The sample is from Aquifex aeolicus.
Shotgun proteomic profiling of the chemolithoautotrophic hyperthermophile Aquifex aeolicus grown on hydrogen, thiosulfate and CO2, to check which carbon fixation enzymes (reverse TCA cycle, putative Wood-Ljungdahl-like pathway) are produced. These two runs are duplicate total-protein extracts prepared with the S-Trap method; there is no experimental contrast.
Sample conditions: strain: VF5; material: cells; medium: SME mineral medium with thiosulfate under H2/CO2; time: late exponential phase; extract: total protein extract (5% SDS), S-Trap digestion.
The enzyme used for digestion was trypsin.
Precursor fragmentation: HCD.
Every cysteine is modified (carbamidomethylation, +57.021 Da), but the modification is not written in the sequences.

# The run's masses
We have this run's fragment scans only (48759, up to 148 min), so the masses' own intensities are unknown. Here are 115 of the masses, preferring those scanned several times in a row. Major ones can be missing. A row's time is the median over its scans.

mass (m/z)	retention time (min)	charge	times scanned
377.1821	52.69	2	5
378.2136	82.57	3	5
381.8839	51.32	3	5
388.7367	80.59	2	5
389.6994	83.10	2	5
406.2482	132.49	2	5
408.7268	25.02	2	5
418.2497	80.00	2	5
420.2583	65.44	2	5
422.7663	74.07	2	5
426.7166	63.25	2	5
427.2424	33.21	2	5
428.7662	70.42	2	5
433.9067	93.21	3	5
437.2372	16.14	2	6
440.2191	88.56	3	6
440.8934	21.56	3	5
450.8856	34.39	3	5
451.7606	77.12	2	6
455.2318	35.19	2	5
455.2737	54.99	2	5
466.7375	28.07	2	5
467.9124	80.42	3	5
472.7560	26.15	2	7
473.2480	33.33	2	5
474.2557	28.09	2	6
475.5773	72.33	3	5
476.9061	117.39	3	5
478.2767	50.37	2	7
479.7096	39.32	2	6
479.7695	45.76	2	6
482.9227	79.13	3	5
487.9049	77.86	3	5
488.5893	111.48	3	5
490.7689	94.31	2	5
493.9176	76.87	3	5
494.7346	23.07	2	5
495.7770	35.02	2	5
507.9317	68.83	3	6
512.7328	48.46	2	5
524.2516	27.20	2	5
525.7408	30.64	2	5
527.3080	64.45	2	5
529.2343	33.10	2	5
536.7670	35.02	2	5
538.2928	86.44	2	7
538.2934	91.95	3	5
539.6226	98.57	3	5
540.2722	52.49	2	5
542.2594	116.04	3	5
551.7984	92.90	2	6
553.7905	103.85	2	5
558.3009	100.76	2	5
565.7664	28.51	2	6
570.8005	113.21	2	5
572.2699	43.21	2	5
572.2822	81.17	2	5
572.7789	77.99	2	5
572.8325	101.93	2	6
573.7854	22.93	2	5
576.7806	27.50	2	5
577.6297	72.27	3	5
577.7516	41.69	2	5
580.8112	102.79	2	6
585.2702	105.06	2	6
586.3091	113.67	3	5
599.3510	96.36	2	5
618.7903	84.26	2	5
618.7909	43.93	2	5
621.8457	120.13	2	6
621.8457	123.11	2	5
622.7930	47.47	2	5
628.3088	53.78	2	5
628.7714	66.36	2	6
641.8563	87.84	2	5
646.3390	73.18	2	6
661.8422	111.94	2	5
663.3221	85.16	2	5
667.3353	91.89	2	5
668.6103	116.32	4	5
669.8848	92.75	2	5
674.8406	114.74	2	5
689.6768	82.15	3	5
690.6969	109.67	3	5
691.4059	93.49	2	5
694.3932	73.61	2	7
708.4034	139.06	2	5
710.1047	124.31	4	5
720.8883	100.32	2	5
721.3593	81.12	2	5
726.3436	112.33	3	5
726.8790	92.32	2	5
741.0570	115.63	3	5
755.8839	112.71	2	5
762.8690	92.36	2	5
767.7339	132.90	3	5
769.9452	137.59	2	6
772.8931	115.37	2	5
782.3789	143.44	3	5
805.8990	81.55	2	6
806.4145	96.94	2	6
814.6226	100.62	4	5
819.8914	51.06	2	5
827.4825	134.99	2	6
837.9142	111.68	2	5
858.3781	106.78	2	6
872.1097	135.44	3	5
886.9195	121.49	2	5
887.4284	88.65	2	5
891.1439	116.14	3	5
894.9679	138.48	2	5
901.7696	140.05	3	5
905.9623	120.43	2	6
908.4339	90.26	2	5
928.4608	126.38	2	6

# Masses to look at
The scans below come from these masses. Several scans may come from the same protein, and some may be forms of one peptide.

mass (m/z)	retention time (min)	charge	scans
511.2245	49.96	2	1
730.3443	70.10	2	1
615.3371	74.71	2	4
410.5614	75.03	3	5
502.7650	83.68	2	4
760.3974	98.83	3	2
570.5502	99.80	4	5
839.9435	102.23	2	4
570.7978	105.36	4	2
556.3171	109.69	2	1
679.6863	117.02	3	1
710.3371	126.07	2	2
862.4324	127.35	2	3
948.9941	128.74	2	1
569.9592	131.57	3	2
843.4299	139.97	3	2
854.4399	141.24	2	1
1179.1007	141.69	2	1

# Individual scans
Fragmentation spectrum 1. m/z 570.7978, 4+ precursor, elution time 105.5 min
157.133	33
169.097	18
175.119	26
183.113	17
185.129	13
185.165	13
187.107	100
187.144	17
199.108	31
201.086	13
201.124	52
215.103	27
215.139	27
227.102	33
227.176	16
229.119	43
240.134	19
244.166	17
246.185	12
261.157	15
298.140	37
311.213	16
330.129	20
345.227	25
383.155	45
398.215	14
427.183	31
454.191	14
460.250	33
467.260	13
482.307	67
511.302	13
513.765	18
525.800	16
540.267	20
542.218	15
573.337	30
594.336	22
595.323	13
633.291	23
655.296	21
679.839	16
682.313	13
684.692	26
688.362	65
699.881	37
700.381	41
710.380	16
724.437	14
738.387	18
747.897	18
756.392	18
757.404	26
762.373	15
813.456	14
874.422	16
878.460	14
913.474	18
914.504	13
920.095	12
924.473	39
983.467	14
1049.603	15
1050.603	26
Peptide: IDPEAEINPNHPN[+0.9840]LTILHNK
Conf.: medium, 80%
Fragment matches: a2 (201.124), b2 (229.119), y2 (261.157), int(PEA) (298.140), int(EAE) (330.129), y3 (398.215), int(PEAE) (427.183), y4 (511.302), y9++ (525.800), int(PEAEI) (540.267), y10++ (594.336), b6 (655.296), y18+++ (684.692), y12++ (699.881), y12++ iso1 (700.381), y13-H2O++ (747.897), y14++ (813.456), y16++ (913.474), y9 (1050.603)

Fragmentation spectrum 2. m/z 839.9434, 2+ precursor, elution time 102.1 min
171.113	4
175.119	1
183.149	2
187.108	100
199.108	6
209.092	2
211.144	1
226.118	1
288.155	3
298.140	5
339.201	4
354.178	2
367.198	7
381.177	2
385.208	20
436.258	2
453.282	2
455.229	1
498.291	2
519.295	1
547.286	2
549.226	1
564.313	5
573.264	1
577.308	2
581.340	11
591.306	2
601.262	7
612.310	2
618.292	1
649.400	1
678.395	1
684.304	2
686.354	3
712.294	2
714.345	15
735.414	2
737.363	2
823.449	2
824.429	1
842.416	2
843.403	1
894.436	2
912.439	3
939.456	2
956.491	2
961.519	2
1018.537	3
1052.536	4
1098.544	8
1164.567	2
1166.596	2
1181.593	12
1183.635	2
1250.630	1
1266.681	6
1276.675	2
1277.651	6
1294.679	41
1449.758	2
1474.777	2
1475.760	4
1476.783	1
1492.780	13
Peptide: KNPIQPGPEGYIPTPA
Conf.: high, 99%
Fragment matches: int(PT-CO) (171.113), int(PI-CO) (183.149), y2 (187.108), int(PT) (199.108), int(PI) (211.144), b2-NH3 (226.118), y3 (288.155), int(PIQ) (339.201), y4-H2O (367.198), int(PGPE) (381.177), y4 (385.208), b4-NH3 (436.258), b4 (453.282), y5 (498.291), b5-NH3 (564.313), b5 (581.340), b11++ (591.306), int(PGPEGY) (601.262), b6 (678.395), b7 (735.414), b9 (961.519), b10 (1018.537), y11 (1098.544), b11-NH3 (1164.567), b11 (1181.593), a12 (1266.681), b12-H2O (1276.675), b12-NH3 (1277.651), b12 (1294.679), b14-H2O (1474.777), b14-NH3 (1475.760), b14 (1492.780)

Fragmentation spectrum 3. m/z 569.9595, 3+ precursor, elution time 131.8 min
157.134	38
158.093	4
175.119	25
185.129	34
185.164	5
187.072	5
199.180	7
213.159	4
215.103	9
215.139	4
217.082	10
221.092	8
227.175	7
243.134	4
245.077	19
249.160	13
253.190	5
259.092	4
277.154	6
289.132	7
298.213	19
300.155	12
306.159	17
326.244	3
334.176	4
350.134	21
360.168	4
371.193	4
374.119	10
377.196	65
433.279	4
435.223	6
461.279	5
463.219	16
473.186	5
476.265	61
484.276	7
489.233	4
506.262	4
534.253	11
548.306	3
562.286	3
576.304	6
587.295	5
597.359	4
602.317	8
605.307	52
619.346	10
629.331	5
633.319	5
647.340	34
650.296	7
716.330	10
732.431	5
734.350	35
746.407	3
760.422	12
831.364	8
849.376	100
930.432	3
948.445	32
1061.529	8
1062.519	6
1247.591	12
Peptide: ALLYGEIVDEEVAMR
Conf.: high, 99%
Fragment matches: a2 (157.134), y1-NH3 (158.093), y1 (175.119), b2 (185.129), int(IV-CO) (185.164), int(GE) (187.072), int(LL-CO) (199.180), int(IV) (213.159), int(VD) (215.103), int(EI-CO) (215.139), int(DE-CO) (217.082), int(YG) (221.092), int(LL) (227.175), int(EI) (243.134), int(DE) (245.077), int(LY-CO) (249.160), int(EE) (259.092), int(LY) (277.154), y2-NH3 (289.132), b3 (298.213), int(GEI) (300.155), y2 (306.159), int(LYG) (334.176), int(YGE) (350.134), y3-NH3 (360.168), int(DEE) (374.119), y3 (377.196), a4 (433.279), b4 (461.279), int(LYGE) (463.219), int(VDEE) (473.186), y4 (476.265), y5-H2O (587.295), y5 (605.307), a6 (619.346), b6-H2O (629.331), b6 (647.340), a7 (732.431), y6 (734.350), b7 (760.422), y7-H2O (831.364), y7 (849.376), y8-H2O (930.432), y8 (948.445), y9 (1061.529), y11 (1247.591)

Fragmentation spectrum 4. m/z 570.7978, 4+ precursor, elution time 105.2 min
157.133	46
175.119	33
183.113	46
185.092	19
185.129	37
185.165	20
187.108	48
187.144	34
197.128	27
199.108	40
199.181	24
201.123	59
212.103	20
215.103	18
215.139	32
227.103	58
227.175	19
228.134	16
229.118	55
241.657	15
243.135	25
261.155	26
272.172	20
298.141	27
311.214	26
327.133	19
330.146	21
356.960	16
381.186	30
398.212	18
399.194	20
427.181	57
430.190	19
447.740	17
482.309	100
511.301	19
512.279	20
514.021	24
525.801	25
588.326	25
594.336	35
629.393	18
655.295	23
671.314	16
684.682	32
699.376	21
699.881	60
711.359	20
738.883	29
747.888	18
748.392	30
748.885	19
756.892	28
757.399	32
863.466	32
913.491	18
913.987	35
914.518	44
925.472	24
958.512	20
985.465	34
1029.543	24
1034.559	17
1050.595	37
Peptide: IDPEAEINPNHPN[+0.9840]LTILHNK
Conf.: fairly high, 85%
Fragment matches: a2 (201.123), b2 (229.118), y2 (261.155), int(PEA) (298.141), y3-NH3 (381.186), y3 (398.212), int(PEAE) (427.181), y4 (511.301), y9++ (525.801), y10++ (594.336), b6 (655.295), y18+++ (684.682), y12++ (699.881), y13-H2O++ (747.888), y13-NH3++ (748.392), y13++ (756.892), y13++ iso1 (757.399), y16++ (913.491), y16++ iso1 (913.987), y9 (1050.595)

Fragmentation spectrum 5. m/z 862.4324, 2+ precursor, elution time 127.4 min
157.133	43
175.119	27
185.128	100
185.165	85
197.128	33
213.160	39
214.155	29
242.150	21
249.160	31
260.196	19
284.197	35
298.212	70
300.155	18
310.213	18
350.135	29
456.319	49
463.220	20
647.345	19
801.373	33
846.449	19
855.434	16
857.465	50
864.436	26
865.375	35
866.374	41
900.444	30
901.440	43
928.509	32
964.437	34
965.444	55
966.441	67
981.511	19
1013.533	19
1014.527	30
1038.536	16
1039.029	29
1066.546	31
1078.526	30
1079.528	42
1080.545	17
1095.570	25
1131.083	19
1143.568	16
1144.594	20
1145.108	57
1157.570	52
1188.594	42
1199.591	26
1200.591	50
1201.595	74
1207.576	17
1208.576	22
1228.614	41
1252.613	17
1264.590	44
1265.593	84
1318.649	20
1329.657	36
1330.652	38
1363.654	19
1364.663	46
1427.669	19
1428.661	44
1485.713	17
Relative to scan 3, the neutral mass is about 15.99 Da heavier. The peaks in common include scan 3's b2, b3, b6 and y1. Shifted by that mass: that scan's y7 to 865.375, y8 to 964.437.
Peptide: ALLYGEIVDEEVAM[+15.9949]R
Conf.: fairly high, 90%
Fragment matches: a2 (157.133), y1 (175.119), b2 (185.128), b3 (298.212), b6 (647.345), y7-CH4SO (801.373), y7 (865.375), y8-CH4SO (900.444), y8 (964.437), y9-CH4SO (1013.533), y11-CH4SO (1199.591)

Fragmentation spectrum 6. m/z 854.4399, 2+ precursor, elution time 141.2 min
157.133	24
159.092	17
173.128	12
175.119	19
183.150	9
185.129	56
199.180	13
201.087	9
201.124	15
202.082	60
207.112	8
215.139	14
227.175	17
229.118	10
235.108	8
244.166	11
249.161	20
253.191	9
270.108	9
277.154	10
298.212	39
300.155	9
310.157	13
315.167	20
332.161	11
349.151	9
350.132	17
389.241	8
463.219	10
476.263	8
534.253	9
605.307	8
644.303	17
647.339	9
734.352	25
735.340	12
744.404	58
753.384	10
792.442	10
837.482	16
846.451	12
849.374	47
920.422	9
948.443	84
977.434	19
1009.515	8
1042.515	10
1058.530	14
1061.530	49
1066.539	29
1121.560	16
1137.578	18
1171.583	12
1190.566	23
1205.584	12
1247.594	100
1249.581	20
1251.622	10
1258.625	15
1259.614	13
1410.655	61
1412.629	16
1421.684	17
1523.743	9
Same neutral mass as scan 3, at another charge, but 9 min later. The peaks in common include scan 3's y1, y4, y5, y6, y7, y8, y9 and y11.
Peptide: ALLYGEIVDEEVAMR
Conf.: fairly high, 90%
Fragment matches: a2 (157.133), y1 (175.119), b2 (185.129), int(LL-CO) (199.180), int(EV-CO) (201.124), int(LL) (227.175), int(EV) (229.118), int(LY-CO) (249.161), int(LY) (277.154), b3 (298.212), int(GEI) (300.155), int(YGE) (350.132), int(LYGE) (463.219), y4 (476.263), y5 (605.307), b6 (647.339), y6 (734.352), y7 (849.374), y8 (948.443), y9 (1061.530), y10 (1190.566), y11 (1247.594), y12 (1410.655), y13 (1523.743)
Probably mixed in: SNIYAISEYVYHYVDPEFVPR, 3+, precursor 854.42. Ions: b2 (202.082), b3 (315.167), y6 (744.404), y9 (1121.560), y10 (1258.625), y11 (1421.684)

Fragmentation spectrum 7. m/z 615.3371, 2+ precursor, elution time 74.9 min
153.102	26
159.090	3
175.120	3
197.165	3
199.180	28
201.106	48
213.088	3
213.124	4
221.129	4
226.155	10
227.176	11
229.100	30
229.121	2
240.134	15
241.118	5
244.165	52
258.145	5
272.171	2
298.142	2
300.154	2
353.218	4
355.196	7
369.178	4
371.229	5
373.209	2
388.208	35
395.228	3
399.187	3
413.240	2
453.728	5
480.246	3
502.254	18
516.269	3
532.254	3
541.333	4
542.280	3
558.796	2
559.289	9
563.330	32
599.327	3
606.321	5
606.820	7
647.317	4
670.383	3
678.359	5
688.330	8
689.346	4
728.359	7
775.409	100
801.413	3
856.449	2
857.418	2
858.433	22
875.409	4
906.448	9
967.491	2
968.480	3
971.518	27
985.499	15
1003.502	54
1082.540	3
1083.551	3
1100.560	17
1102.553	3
Peptide: IIPMPDYRPK
Conf.: high, 99%
Fragment matches: a2 (199.180), int(PM-CO) (201.106), int(PD) (213.088), y2-H2O (226.155), b2 (227.176), int(PM) (229.100), y2 (244.165), y6++ (388.208), y7++ (453.728), y8++ (502.254), int(PDYR) (532.254), b9++ (542.280), y9++ (558.796), y4 (563.330), prec-NH3++ (606.820), y5 (678.359), y6 (775.409), y7 (906.448), y8-H2O (985.499), y8 (1003.502)
Probably mixed in: KELGIEWEPK, 2+, precursor 614.83. Ions: b2 (258.145), b3 (371.229), y3 (373.209), b5 (541.333), y4 (559.289), y5 (688.330), y6 (801.413), y7 (858.433), y8 (971.518), y9 (1100.560)

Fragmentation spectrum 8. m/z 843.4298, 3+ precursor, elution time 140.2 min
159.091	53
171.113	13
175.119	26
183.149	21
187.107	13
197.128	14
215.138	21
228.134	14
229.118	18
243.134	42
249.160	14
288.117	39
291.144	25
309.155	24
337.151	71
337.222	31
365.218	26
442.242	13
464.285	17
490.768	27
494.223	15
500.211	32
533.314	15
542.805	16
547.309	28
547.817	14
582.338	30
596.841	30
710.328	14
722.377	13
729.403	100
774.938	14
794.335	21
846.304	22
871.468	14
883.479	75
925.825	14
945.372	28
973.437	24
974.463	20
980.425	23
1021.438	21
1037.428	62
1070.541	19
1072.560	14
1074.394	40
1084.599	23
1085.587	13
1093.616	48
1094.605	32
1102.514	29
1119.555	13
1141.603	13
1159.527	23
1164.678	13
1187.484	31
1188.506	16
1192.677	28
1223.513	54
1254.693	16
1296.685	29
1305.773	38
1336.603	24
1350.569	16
Peptide: RNPTIFPGPLVLWGWNADAM[+15.9949]EK
Conf.: high, 99%
Fragment matches: Imm-W (159.091), int(TI-H2O) (197.128), int(TI) (215.138), int(PGPL) (365.218), b8++ (442.242), int(PGPLV) (464.285), b9++ (490.768), y4 (494.223), b10++ (547.309), b5 (582.338), b11++ (596.841), b6 (729.403), b14++ (774.938), y7 (794.335), b8 (883.479), y9-CH4SO (973.437), y8 (980.425), y9 (1037.428), b10 (1093.616), b11 (1192.677), y10 (1223.513), b12 (1305.773), y11 (1336.603)

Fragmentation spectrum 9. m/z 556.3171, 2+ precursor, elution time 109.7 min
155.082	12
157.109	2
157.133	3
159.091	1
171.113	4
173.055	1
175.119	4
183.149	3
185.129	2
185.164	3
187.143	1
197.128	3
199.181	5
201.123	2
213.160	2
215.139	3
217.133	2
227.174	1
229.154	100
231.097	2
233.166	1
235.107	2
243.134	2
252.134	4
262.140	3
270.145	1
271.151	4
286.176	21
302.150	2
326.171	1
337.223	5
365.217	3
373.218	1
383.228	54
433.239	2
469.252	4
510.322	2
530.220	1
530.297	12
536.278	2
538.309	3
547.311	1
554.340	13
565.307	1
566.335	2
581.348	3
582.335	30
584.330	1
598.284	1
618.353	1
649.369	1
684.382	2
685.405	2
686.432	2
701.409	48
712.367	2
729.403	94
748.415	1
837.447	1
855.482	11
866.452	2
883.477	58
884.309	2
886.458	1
Relative to scan 8, this peptide measures about 1416.65 Da lighter. Shared peaks include that scan's b5, b6 and b8.
Peptide: RNPTIFPGPL
Conf.: high, 99%
Fragment matches: int(PG) (155.082), int(TI-CO) (187.143), int(TI-H2O) (197.128), int(TI) (215.139), y2 (229.154), int(PGP) (252.134), b2 (271.151), y3 (286.176), int(FPG) (302.150), y4-H2O (365.217), y4 (383.228), b8-H2O++ (433.239), b4 (469.252), y5 (530.297), prec-H2O++ (547.311), a5 (554.340), b5-NH3 (565.307), b5 (582.335), a6 (701.409), b6 (729.403), a8 (855.482), b8-NH3 (866.452), b8 (883.477)

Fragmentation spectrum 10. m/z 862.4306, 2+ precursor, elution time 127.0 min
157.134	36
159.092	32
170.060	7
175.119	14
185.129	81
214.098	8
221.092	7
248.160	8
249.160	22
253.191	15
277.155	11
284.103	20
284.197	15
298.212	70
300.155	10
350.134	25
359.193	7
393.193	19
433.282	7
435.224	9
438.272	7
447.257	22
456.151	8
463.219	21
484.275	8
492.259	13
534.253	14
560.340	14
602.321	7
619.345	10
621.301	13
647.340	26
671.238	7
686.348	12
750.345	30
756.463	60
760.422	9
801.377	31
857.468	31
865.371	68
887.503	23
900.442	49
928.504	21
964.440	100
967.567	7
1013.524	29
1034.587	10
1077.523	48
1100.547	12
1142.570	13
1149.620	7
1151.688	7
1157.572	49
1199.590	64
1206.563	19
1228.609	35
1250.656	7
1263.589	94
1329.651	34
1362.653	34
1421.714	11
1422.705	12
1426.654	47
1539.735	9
Same precursor as scan 5 and at about the same time. Recurring here: scan 5's b2, b3, b6, y1, y7 and y8.
Peptide: ALLYGEIVDEEVAM[+15.9949]R
Conf.: high, 99%
Fragment matches: a2 (157.134), y1 (175.119), b2 (185.129), int(YG) (221.092), int(LY-CO) (249.160), int(LY) (277.155), b3 (298.212), int(GEI) (300.155), int(YGE) (350.134), y3 (393.193), int(LLYG) (447.257), int(LYGE) (463.219), y4 (492.259), a6 (619.345), y5 (621.301), b6 (647.340), y6-CH4SO (686.348), y6 (750.345), b7 (760.422), y7-CH4SO (801.377), y7 (865.371), y8-CH4SO (900.442), y8 (964.440), y9-CH4SO (1013.524), y9 (1077.523), y10-CH4SO (1142.570), y11-CH4SO (1199.590), y10 (1206.563), y11 (1263.589), y12-CH4SO (1362.653), y12 (1426.654), y13 (1539.735)

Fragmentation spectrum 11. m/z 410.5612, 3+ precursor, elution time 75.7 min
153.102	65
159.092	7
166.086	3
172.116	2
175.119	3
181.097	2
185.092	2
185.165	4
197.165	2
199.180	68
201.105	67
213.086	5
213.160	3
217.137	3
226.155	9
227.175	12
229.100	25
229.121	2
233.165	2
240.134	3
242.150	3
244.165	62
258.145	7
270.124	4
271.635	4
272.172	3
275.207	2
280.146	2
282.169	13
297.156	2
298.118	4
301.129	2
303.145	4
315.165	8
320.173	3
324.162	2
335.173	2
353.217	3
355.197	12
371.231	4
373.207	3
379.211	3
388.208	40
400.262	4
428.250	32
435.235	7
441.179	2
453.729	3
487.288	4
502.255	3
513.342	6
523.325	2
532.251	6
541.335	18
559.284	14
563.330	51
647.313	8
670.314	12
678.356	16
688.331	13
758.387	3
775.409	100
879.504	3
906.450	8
The same neutral mass as scan 7, in a different charge state. The peaks in common include scan 7's y2, y4, y5, y6, y6++, y7, y7++ and y8++.
Peptide: IIPMPDYRPK
Conf.: high, 99%
Fragment matches: int(PD-CO) (185.092), a2 (199.180), int(PM-CO) (201.105), int(PD) (213.086), y2-H2O (226.155), b2 (227.175), int(PM) (229.100), y2 (244.165), y4++ (282.169), int(YR) (320.173), y8+++ (335.173), y6++ (388.208), y3 (400.262), int(PMPD) (441.179), y7++ (453.729), y8++ (502.255), int(PDYR) (532.251), y4 (563.330), y5 (678.356), y6-NH3 (758.387), y6 (775.409), y7 (906.450)

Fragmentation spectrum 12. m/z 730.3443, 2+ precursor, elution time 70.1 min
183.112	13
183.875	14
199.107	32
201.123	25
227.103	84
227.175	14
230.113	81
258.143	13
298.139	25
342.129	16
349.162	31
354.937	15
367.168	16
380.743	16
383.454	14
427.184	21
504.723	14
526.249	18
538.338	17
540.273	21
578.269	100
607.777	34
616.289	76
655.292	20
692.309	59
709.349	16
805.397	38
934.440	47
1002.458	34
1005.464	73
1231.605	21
Peptide: IDPEAEINPNHPN
Conf.: high, 99%
Fragment matches: int(PE-CO) (199.107), a2 (201.123), int(PE) (227.103), y2 (230.113), int(PEA) (298.139), int(DPE) (342.129), y3-H2O (349.162), y3 (367.168), int(PEAE) (427.184), b5 (526.249), y5 (578.269), y11-NH3++ (607.777), y11++ (616.289), b6 (655.292), y6 (692.309), y7 (805.397), y8 (934.440), y9 (1005.464)

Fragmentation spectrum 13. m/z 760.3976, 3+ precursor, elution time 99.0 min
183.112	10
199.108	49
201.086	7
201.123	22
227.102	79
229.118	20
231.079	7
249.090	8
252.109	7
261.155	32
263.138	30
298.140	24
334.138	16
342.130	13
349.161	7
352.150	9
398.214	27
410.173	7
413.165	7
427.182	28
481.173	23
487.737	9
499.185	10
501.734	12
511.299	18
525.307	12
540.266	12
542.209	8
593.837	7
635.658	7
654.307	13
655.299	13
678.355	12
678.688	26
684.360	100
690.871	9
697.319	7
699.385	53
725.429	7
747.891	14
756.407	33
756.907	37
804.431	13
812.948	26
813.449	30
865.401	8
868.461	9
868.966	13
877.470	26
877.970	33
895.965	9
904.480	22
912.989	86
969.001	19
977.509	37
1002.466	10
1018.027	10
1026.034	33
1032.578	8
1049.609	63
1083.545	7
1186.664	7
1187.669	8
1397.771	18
Against scan 4, this peptide measures about 0.99 Da lighter. Shared peaks include scan 4's b2, b6, y2, y3 and y4. Moved by the same mass, divided by the ion's charge: scan 4's y9 to 1049.609, y9++ to 525.307, y10++ to 593.837, y12++ to 699.385, y13++ to 756.407.
Peptide: IDPEAEINPNHPNLTILHNK
Conf.: high, 99%
Fragment matches: int(PE-CO) (199.108), int(EA) (201.086), a2 (201.123), int(PE) (227.102), b2 (229.118), int(NH) (252.109), y2 (261.155), int(PEA) (298.140), int(DPE) (342.130), int(PNH) (349.161), y3 (398.214), int(DPEA) (413.165), int(PEAE) (427.182), y4 (511.299), y9++ (525.307), int(PEAEI) (540.266), y10++ (593.837), int(PEAEIN) (654.307), b6 (655.299), y18+++ (684.360), y12-NH3++ (690.871), y12++ (699.385), y6 (725.429), y13-NH3++ (747.891), y13++ (756.407), y13++ iso1 (756.907), y14-NH3++ (804.431), y14++ (812.948), y14++ iso1 (813.449), y15-H2O++ (868.461), y15-H2O++ iso1 (868.966), y15++ (877.470), y15++ iso1 (877.970), y16-NH3++ (904.480), y16++ (912.989), y17-NH3++ (969.001), y17++ (977.509), y18++ (1026.034), y9-NH3 (1032.578), y9 (1049.609), y19++ (1083.545), y10 (1186.664), y10 iso1 (1187.669), y12 (1397.771)

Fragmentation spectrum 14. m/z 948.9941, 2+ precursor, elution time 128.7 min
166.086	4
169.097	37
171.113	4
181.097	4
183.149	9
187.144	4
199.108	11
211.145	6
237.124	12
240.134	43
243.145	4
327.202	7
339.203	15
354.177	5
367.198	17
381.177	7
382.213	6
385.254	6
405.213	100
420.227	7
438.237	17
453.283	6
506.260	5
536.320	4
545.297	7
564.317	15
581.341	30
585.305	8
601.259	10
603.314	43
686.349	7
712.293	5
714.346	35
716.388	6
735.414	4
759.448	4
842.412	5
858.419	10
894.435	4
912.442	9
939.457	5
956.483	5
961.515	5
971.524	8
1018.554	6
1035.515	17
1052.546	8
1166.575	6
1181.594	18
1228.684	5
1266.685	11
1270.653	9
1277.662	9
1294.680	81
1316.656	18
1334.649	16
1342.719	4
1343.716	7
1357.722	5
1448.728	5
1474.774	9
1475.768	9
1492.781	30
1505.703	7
Against scan 2, the neutral mass is about 218.10 Da heavier. Recurring here: scan 2's b4, b5, b7, b9, b11, b12 and b14. Shifted by that mass: that scan's y2 to 405.213 (y4 here), y3 to 506.260 (y5 here), y4 to 603.314 (y6 here), y11 to 1316.656 (y13 here).
Peptide: KNPIQPGPEGYIPTPAAF
Conf.: high, 99%
Fragment matches: y1 (166.086), int(PA) (169.097), int(PT-CO) (171.113), int(PT-H2O) (181.097), int(PI-CO) (183.149), int(PT) (199.108), int(PI) (211.145), y2 (237.124), int(PAA) (240.134), b2 (243.145), int(PIQ) (339.203), int(PTPA) (367.198), int(PGPE) (381.177), y4 (405.213), int(PTPAA) (438.237), b4 (453.283), y5 (506.260), b5-NH3 (564.317), b5 (581.341), y6-H2O (585.305), int(PGPEGY) (601.259), y6 (603.314), b7 (735.414), b9 (961.515), b11 (1181.594), a12 (1266.685), b12-NH3 (1277.662), b12 (1294.680), y13 (1316.656), b14-H2O (1474.774), b14-H2O iso1 (1475.768), b14 (1492.781)

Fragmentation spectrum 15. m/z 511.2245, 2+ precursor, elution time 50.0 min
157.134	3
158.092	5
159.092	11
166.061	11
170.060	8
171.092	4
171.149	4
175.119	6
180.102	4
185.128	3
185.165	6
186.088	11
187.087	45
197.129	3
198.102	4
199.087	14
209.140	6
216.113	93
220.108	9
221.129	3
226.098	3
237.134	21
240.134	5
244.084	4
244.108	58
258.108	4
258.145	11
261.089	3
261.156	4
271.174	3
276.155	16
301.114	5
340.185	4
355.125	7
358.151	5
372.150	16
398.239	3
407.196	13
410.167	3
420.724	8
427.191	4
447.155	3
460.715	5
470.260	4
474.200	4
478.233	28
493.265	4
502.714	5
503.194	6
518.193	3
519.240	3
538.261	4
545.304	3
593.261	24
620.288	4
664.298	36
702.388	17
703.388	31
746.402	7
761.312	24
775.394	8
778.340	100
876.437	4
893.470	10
Peptide: GWNADAMEK
Conf.: high, 99%
Fragment matches: int(NA-CO) (158.092), Imm-W (159.092), int(NA) (186.088), a2 (216.113), b2-H2O (226.098), b2 (244.108), int(ADA) (258.108), y2-H2O (258.145), int(ME) (261.089), y2 (276.155), int(NAD) (301.114), b3 (358.151), int(NADA) (372.150), y3 (407.196), int(DAME) (447.155), y8-NH3++ (474.200), y4 (478.233), prec-NH3++ (502.714), y5 (593.261), y6 (664.298), y7-NH3 (761.312), y7 (778.340)

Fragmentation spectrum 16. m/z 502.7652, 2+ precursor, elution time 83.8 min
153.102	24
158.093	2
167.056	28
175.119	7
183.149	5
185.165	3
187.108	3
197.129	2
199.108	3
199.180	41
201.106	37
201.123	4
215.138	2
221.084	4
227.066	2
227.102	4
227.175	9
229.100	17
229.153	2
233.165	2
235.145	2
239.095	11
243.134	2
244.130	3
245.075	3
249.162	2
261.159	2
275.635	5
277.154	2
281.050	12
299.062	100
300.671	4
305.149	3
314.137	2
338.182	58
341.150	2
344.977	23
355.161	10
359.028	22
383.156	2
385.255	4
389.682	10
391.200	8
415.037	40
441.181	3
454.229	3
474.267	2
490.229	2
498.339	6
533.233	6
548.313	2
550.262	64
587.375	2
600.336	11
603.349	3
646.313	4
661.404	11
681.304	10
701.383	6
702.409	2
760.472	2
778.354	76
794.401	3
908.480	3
Against scan 7, this peptide measures about 225.14 Da lighter. The peaks in common include that scan's b2. Shifted by that mass, divided by the ion's charge: that scan's y4 to 338.182 (y2 here), y6 to 550.262 (y4 here), y6++ to 275.635 (y4++ here), y7 to 681.304 (y5 here), y8 to 778.354 (y6 here).
Peptide: IIPMPDYR
Conf.: high, 98%
Fragment matches: y1-NH3 (158.093), y1 (175.119), a2 (199.180), b2 (227.175), y4++ (275.635), y2 (338.182), y6++ (389.682), int(PMPD) (441.181), y4-NH3 (533.233), y4 (550.262), y5 (681.304), y6 (778.354)

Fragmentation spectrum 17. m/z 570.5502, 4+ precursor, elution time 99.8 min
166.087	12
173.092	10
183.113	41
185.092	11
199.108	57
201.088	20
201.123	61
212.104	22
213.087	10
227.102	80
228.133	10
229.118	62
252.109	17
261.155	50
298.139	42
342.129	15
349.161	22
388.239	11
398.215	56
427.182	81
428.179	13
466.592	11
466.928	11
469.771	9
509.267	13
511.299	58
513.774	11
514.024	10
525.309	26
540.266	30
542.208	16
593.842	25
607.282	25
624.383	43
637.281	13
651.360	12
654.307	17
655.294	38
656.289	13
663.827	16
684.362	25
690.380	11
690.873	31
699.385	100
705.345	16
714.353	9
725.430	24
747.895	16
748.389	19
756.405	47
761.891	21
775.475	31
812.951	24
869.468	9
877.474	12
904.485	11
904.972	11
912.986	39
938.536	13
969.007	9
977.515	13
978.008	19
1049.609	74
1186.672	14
The same neutral mass as scan 13, in a different charge state. Shared peaks include that scan's y10++, y12++, y13++, y14++, y15++, y16++, y17++ and y18+++.
Peptide: IDPEAEINPNHPNLTILHNK
Conf.: high, 99%
Fragment matches: int(EA-CO) (173.092), int(DP-CO) (185.092), int(PE-CO) (199.108), int(EA) (201.088), a2 (201.123), int(NP) (212.104), int(DP) (213.087), int(PE) (227.102), int(IN) (228.133), b2 (229.118), int(NH) (252.109), y2 (261.155), int(PEA) (298.139), int(DPE) (342.129), int(PNH) (349.161), y3 (398.215), int(PEAE) (427.182), y12+++ (466.592), y12+++ iso1 (466.928), y4 (511.299), y9++ (525.309), int(PEAEI) (540.266), y10++ (593.842), b11-NH3++ (607.282), y5 (624.383), b6-H2O (637.281), int(PEAEIN) (654.307), b6 (655.294), y18+++ (684.362), y12-H2O++ (690.380), y12-NH3++ (690.873), y12++ (699.385), y6 (725.430), y13-NH3++ (747.895), y13++ (756.405), y14++ (812.951), y15++ (877.474), y16-NH3++ (904.485), y16++ (912.986), y17-NH3++ (969.007), y17++ (977.515), y9 (1049.609), y10 (1186.672)

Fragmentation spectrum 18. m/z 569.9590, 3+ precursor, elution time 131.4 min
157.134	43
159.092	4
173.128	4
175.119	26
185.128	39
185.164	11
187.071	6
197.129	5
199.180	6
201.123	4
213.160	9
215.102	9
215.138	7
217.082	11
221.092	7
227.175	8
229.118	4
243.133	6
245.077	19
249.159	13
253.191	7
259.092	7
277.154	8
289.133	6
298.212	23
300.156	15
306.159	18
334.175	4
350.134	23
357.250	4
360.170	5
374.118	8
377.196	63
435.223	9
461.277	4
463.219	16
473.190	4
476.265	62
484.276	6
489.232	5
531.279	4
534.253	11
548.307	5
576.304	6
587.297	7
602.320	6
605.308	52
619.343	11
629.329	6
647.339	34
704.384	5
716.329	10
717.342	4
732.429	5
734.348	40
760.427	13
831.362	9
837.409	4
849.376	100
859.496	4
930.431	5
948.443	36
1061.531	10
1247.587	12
Same precursor as scan 3 and at about the same time. Shared peaks include scan 3's y3, y4, y5, y6, y7, y8, y9 and y11.
Peptide: ALLYGEIVDEEVAMR
Conf.: high, 99%
Fragment matches: a2 (157.134), y1 (175.119), b2 (185.128), int(IV-CO) (185.164), int(GE) (187.071), int(LL-CO) (199.180), int(EV-CO) (201.123), int(IV) (213.160), int(VD) (215.102), int(EI-CO) (215.138), int(DE-CO) (217.082), int(YG) (221.092), int(LL) (227.175), int(EV) (229.118), int(EI) (243.133), int(DE) (245.077), int(LY-CO) (249.159), int(EE) (259.092), int(LY) (277.154), y2-NH3 (289.133), b3 (298.212), int(GEI) (300.156), y2 (306.159), int(LYG) (334.175), int(YGE) (350.134), y3-NH3 (360.170), int(DEE) (374.118), y3 (377.196), b4 (461.277), int(LYGE) (463.219), int(VDEE) (473.190), y4 (476.265), y5-H2O (587.297), y5 (605.308), a6 (619.343), b6-H2O (629.329), b6 (647.339), a7 (732.429), y6 (734.348), b7 (760.427), y7-H2O (831.362), y7 (849.376), b8 (859.496), y8-H2O (930.431), y8 (948.443), y9 (1061.531), y11 (1247.587)

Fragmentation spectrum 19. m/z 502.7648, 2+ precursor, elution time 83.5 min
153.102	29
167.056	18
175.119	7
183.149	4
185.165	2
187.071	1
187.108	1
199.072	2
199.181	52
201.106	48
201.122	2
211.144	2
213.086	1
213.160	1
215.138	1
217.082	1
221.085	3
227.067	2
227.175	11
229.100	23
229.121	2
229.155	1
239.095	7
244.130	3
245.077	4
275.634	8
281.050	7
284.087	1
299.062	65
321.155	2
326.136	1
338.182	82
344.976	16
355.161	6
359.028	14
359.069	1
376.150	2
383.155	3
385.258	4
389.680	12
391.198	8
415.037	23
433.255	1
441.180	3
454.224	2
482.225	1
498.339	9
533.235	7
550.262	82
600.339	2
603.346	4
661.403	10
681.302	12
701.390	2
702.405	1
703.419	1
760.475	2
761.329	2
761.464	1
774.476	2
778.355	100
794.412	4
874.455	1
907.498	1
Same precursor as scan 16 and at about the same time. The peaks in common include scan 16's b2, y1, y2, y4, y4++, y5, y6 and y6++.
Peptide: IIPMPDYR
Conf.: high, 98%
Fragment matches: y1 (175.119), int(IP-CO) (183.149), a2 (199.181), int(PM-CO) (201.106), int(IP) (211.144), int(PD) (213.086), b2 (227.175), int(PM) (229.100), y4++ (275.634), y2-NH3 (321.155), y2 (338.182), int(PDY) (376.150), y6++ (389.680), int(PMPD) (441.180), y4-NH3 (533.235), y4 (550.262), y5 (681.302), y6-NH3 (761.329), y6 (778.355)

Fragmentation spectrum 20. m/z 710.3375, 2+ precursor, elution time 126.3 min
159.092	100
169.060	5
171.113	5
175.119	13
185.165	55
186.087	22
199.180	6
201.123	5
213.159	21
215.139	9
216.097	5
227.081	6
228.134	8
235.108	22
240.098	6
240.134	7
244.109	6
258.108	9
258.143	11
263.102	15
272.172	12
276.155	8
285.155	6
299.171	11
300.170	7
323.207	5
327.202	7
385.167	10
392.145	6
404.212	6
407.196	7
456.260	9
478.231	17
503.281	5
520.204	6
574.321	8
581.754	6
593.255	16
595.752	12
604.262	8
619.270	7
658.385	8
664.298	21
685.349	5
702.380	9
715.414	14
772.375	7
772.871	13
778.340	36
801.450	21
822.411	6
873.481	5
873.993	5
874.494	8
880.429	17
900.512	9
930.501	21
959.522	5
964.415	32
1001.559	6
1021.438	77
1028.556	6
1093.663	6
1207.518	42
Compared with scan 15, this peptide measures about 398.23 Da heavier. Shared peaks include that scan's y2, y3, y4, y5, y6 and y7.
Peptide: VLWGWNADAMEK
Conf.: high, 99%
Fragment matches: Imm-W (159.092), a2 (185.165), int(NA) (186.087), b2 (213.159), int(WG) (244.109), int(ADA) (258.108), y2-H2O (258.143), y2 (276.155), int(LW) (300.170), y3 (407.196), b4 (456.260), y4 (478.231), y5 (593.255), y10-NH3++ (595.752), y10++ (604.262), y6 (664.298), y7 (778.340), y8 (964.415), y9 (1021.438), y10 (1207.518)

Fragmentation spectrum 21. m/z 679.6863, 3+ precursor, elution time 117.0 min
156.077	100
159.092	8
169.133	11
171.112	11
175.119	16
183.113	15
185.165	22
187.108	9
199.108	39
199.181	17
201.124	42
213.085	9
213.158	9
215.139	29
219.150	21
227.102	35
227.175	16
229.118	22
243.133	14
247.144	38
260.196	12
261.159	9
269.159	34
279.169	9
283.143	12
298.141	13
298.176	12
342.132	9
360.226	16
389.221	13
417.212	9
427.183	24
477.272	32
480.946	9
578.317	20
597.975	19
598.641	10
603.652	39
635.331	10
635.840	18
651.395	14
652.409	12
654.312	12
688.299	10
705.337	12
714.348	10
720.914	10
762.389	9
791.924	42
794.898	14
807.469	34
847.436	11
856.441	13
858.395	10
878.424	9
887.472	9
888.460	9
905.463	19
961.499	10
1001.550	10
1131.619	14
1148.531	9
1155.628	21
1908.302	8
Against scan 13, the neutral mass is about 242.13 Da lighter. Shared peaks include that scan's b2. Shifted by that mass, divided by the ion's charge: that scan's y3 to 156.077 (y1 here), y4 to 269.159 (y2 here), y9 to 807.469 (y7 here), y12 to 1155.628 (y10 here), y12++ to 578.317 (y10++ here).
Peptide: IDPEAEINPNHPNLTILH
Conf.: fairly high, 90%
Fragment matches: y1 (156.077), a2 (201.124), b2 (229.118), y2 (269.159), int(PEA) (298.141), a3 (298.176), int(DPE) (342.132), int(PEAE) (427.183), y10++ (578.317), y11++ (635.331), int(PEAEIN) (654.312), y14++ (791.924), y7 (807.469), y15-H2O++ (847.436), y15++ (856.441), y10 (1155.628)

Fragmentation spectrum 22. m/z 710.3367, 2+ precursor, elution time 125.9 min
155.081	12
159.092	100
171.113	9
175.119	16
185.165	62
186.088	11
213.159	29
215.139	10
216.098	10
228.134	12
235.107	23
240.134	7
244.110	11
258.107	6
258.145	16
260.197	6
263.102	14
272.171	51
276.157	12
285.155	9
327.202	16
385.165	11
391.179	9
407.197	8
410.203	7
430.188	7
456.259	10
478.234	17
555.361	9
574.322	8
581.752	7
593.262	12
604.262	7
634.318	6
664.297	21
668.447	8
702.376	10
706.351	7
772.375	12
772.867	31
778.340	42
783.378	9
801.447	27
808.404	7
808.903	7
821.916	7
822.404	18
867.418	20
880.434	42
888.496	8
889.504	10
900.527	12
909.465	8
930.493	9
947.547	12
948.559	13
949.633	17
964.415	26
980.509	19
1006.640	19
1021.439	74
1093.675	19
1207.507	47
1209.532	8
Same precursor as scan 20 and at about the same time. Recurring here: that scan's y4, y5, y6, y7, y8, y9, y10 and y10++.
Peptide: VLWGWNADAMEK
Conf.: high, 99%
Fragment matches: Imm-W (159.092), a2 (185.165), int(NA) (186.088), b2 (213.159), int(WG) (244.110), int(ADA) (258.107), y2-H2O (258.145), y2 (276.157), y3 (407.197), int(WGW) (430.188), b4 (456.259), y4 (478.234), y5 (593.262), y10++ (604.262), y6 (664.297), y7 (778.340), y8 (964.415), y9 (1021.439), y10 (1207.507)

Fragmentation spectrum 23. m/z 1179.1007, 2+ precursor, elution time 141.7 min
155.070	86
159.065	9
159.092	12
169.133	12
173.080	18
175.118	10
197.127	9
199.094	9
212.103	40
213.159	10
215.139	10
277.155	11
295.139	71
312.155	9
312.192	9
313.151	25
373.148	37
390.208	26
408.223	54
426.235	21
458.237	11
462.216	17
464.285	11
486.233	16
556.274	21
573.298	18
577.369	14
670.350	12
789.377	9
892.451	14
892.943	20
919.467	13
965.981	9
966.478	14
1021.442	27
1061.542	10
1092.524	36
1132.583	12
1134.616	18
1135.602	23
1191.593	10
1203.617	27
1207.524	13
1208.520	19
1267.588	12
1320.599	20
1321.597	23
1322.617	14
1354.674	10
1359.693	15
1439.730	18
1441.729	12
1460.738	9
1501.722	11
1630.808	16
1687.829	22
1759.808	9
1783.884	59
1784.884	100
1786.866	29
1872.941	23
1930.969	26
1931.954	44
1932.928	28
Peptide: NPTIFPGPLVLWGWNADAMEK as its M+1 isotope
Conf.: fairly high, 90%
Fragment matches: Imm-W (159.092), b2 (212.103), b3-H2O (295.139), int(PTI) (312.192), b3 (313.151), b4-H2O (408.223), b4 (426.235), int(PGPLV) (464.285), b5-NH3 (556.274), b5 (573.298), int(PGPLVL) (577.369), b6 (670.350), y16++ (892.451), y17++ (965.981), y17++ iso1 (966.478), y9 (1021.442), y10 (1207.524), y10 iso1 (1208.520), y11 (1320.599), y11 iso1 (1321.597), y16 (1783.884), y16 iso1 (1784.884), y17 (1930.969), b18-H2O (1931.954)

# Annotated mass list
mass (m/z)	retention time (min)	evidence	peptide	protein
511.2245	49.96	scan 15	GWNADAMEK	2-oxoglutarate:ferredoxin oxidoreductase (O67228)
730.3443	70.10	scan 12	IDPEAEINPNHPN	2-oxoglutarate:ferredoxin oxidoreductase (O67228)
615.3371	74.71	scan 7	IIPMPDYRPK	2-oxoglutarate:ferredoxin oxidoreductase (O67228)
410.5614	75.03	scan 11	IIPMPDYRPK	2-oxoglutarate:ferredoxin oxidoreductase (O67228)
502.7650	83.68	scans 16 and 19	IIPMPDYR	2-oxoglutarate:ferredoxin oxidoreductase (O67228)
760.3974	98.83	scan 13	IDPEAEINPNHPNLTILHNK	2-oxoglutarate:ferredoxin oxidoreductase (O67228)
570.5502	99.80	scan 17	IDPEAEINPNHPNLTILHNK	2-oxoglutarate:ferredoxin oxidoreductase (O67228)
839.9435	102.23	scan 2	KNPIQPGPEGYIPTPA	2-oxoglutarate:ferredoxin oxidoreductase (O67228)
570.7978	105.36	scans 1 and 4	IDPEAEINPNHPN[+0.9840]LTILHNK	2-oxoglutarate:ferredoxin oxidoreductase (O67228)
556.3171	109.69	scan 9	RNPTIFPGPL	2-oxoglutarate:ferredoxin oxidoreductase (O67228)
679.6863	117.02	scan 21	IDPEAEINPNHPNLTILH	2-oxoglutarate:ferredoxin oxidoreductase (O67228)
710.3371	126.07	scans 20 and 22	VLWGWNADAMEK	2-oxoglutarate:ferredoxin oxidoreductase (O67228)
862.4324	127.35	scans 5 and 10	ALLYGEIVDEEVAM[+15.9949]R	2-oxoglutarate:ferredoxin oxidoreductase (O67228)
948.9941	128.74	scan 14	KNPIQPGPEGYIPTPAAF	2-oxoglutarate:ferredoxin oxidoreductase (O67228)
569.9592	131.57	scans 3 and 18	ALLYGEIVDEEVAMR	2-oxoglutarate:ferredoxin oxidoreductase (O67228)
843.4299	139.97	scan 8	RNPTIFPGPLVLWGWNADAM[+15.9949]EK	2-oxoglutarate:ferredoxin oxidoreductase (O67228)
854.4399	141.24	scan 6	ALLYGEIVDEEVAMR	2-oxoglutarate:ferredoxin oxidoreductase (O67228)
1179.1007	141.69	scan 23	NPTIFPGPLVLWGWNADAMEK as its M+1 isotope	2-oxoglutarate:ferredoxin oxidoreductase (O67228)

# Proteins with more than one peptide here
- Scans 2, 3, 4, 5, 6, 7, 8, 9, 10, 11, 12, 13, 14, 15, 16, 17, 18, 19, 20, 21, 22 and 23: 13 peptides of 2-oxoglutarate:ferredoxin oxidoreductase (aq_1166, O67228). These scans cover residues 9-26, 37-51, 61-82, 98-107 and 111-130 of its 244 residues. Scan 1 may belong here too.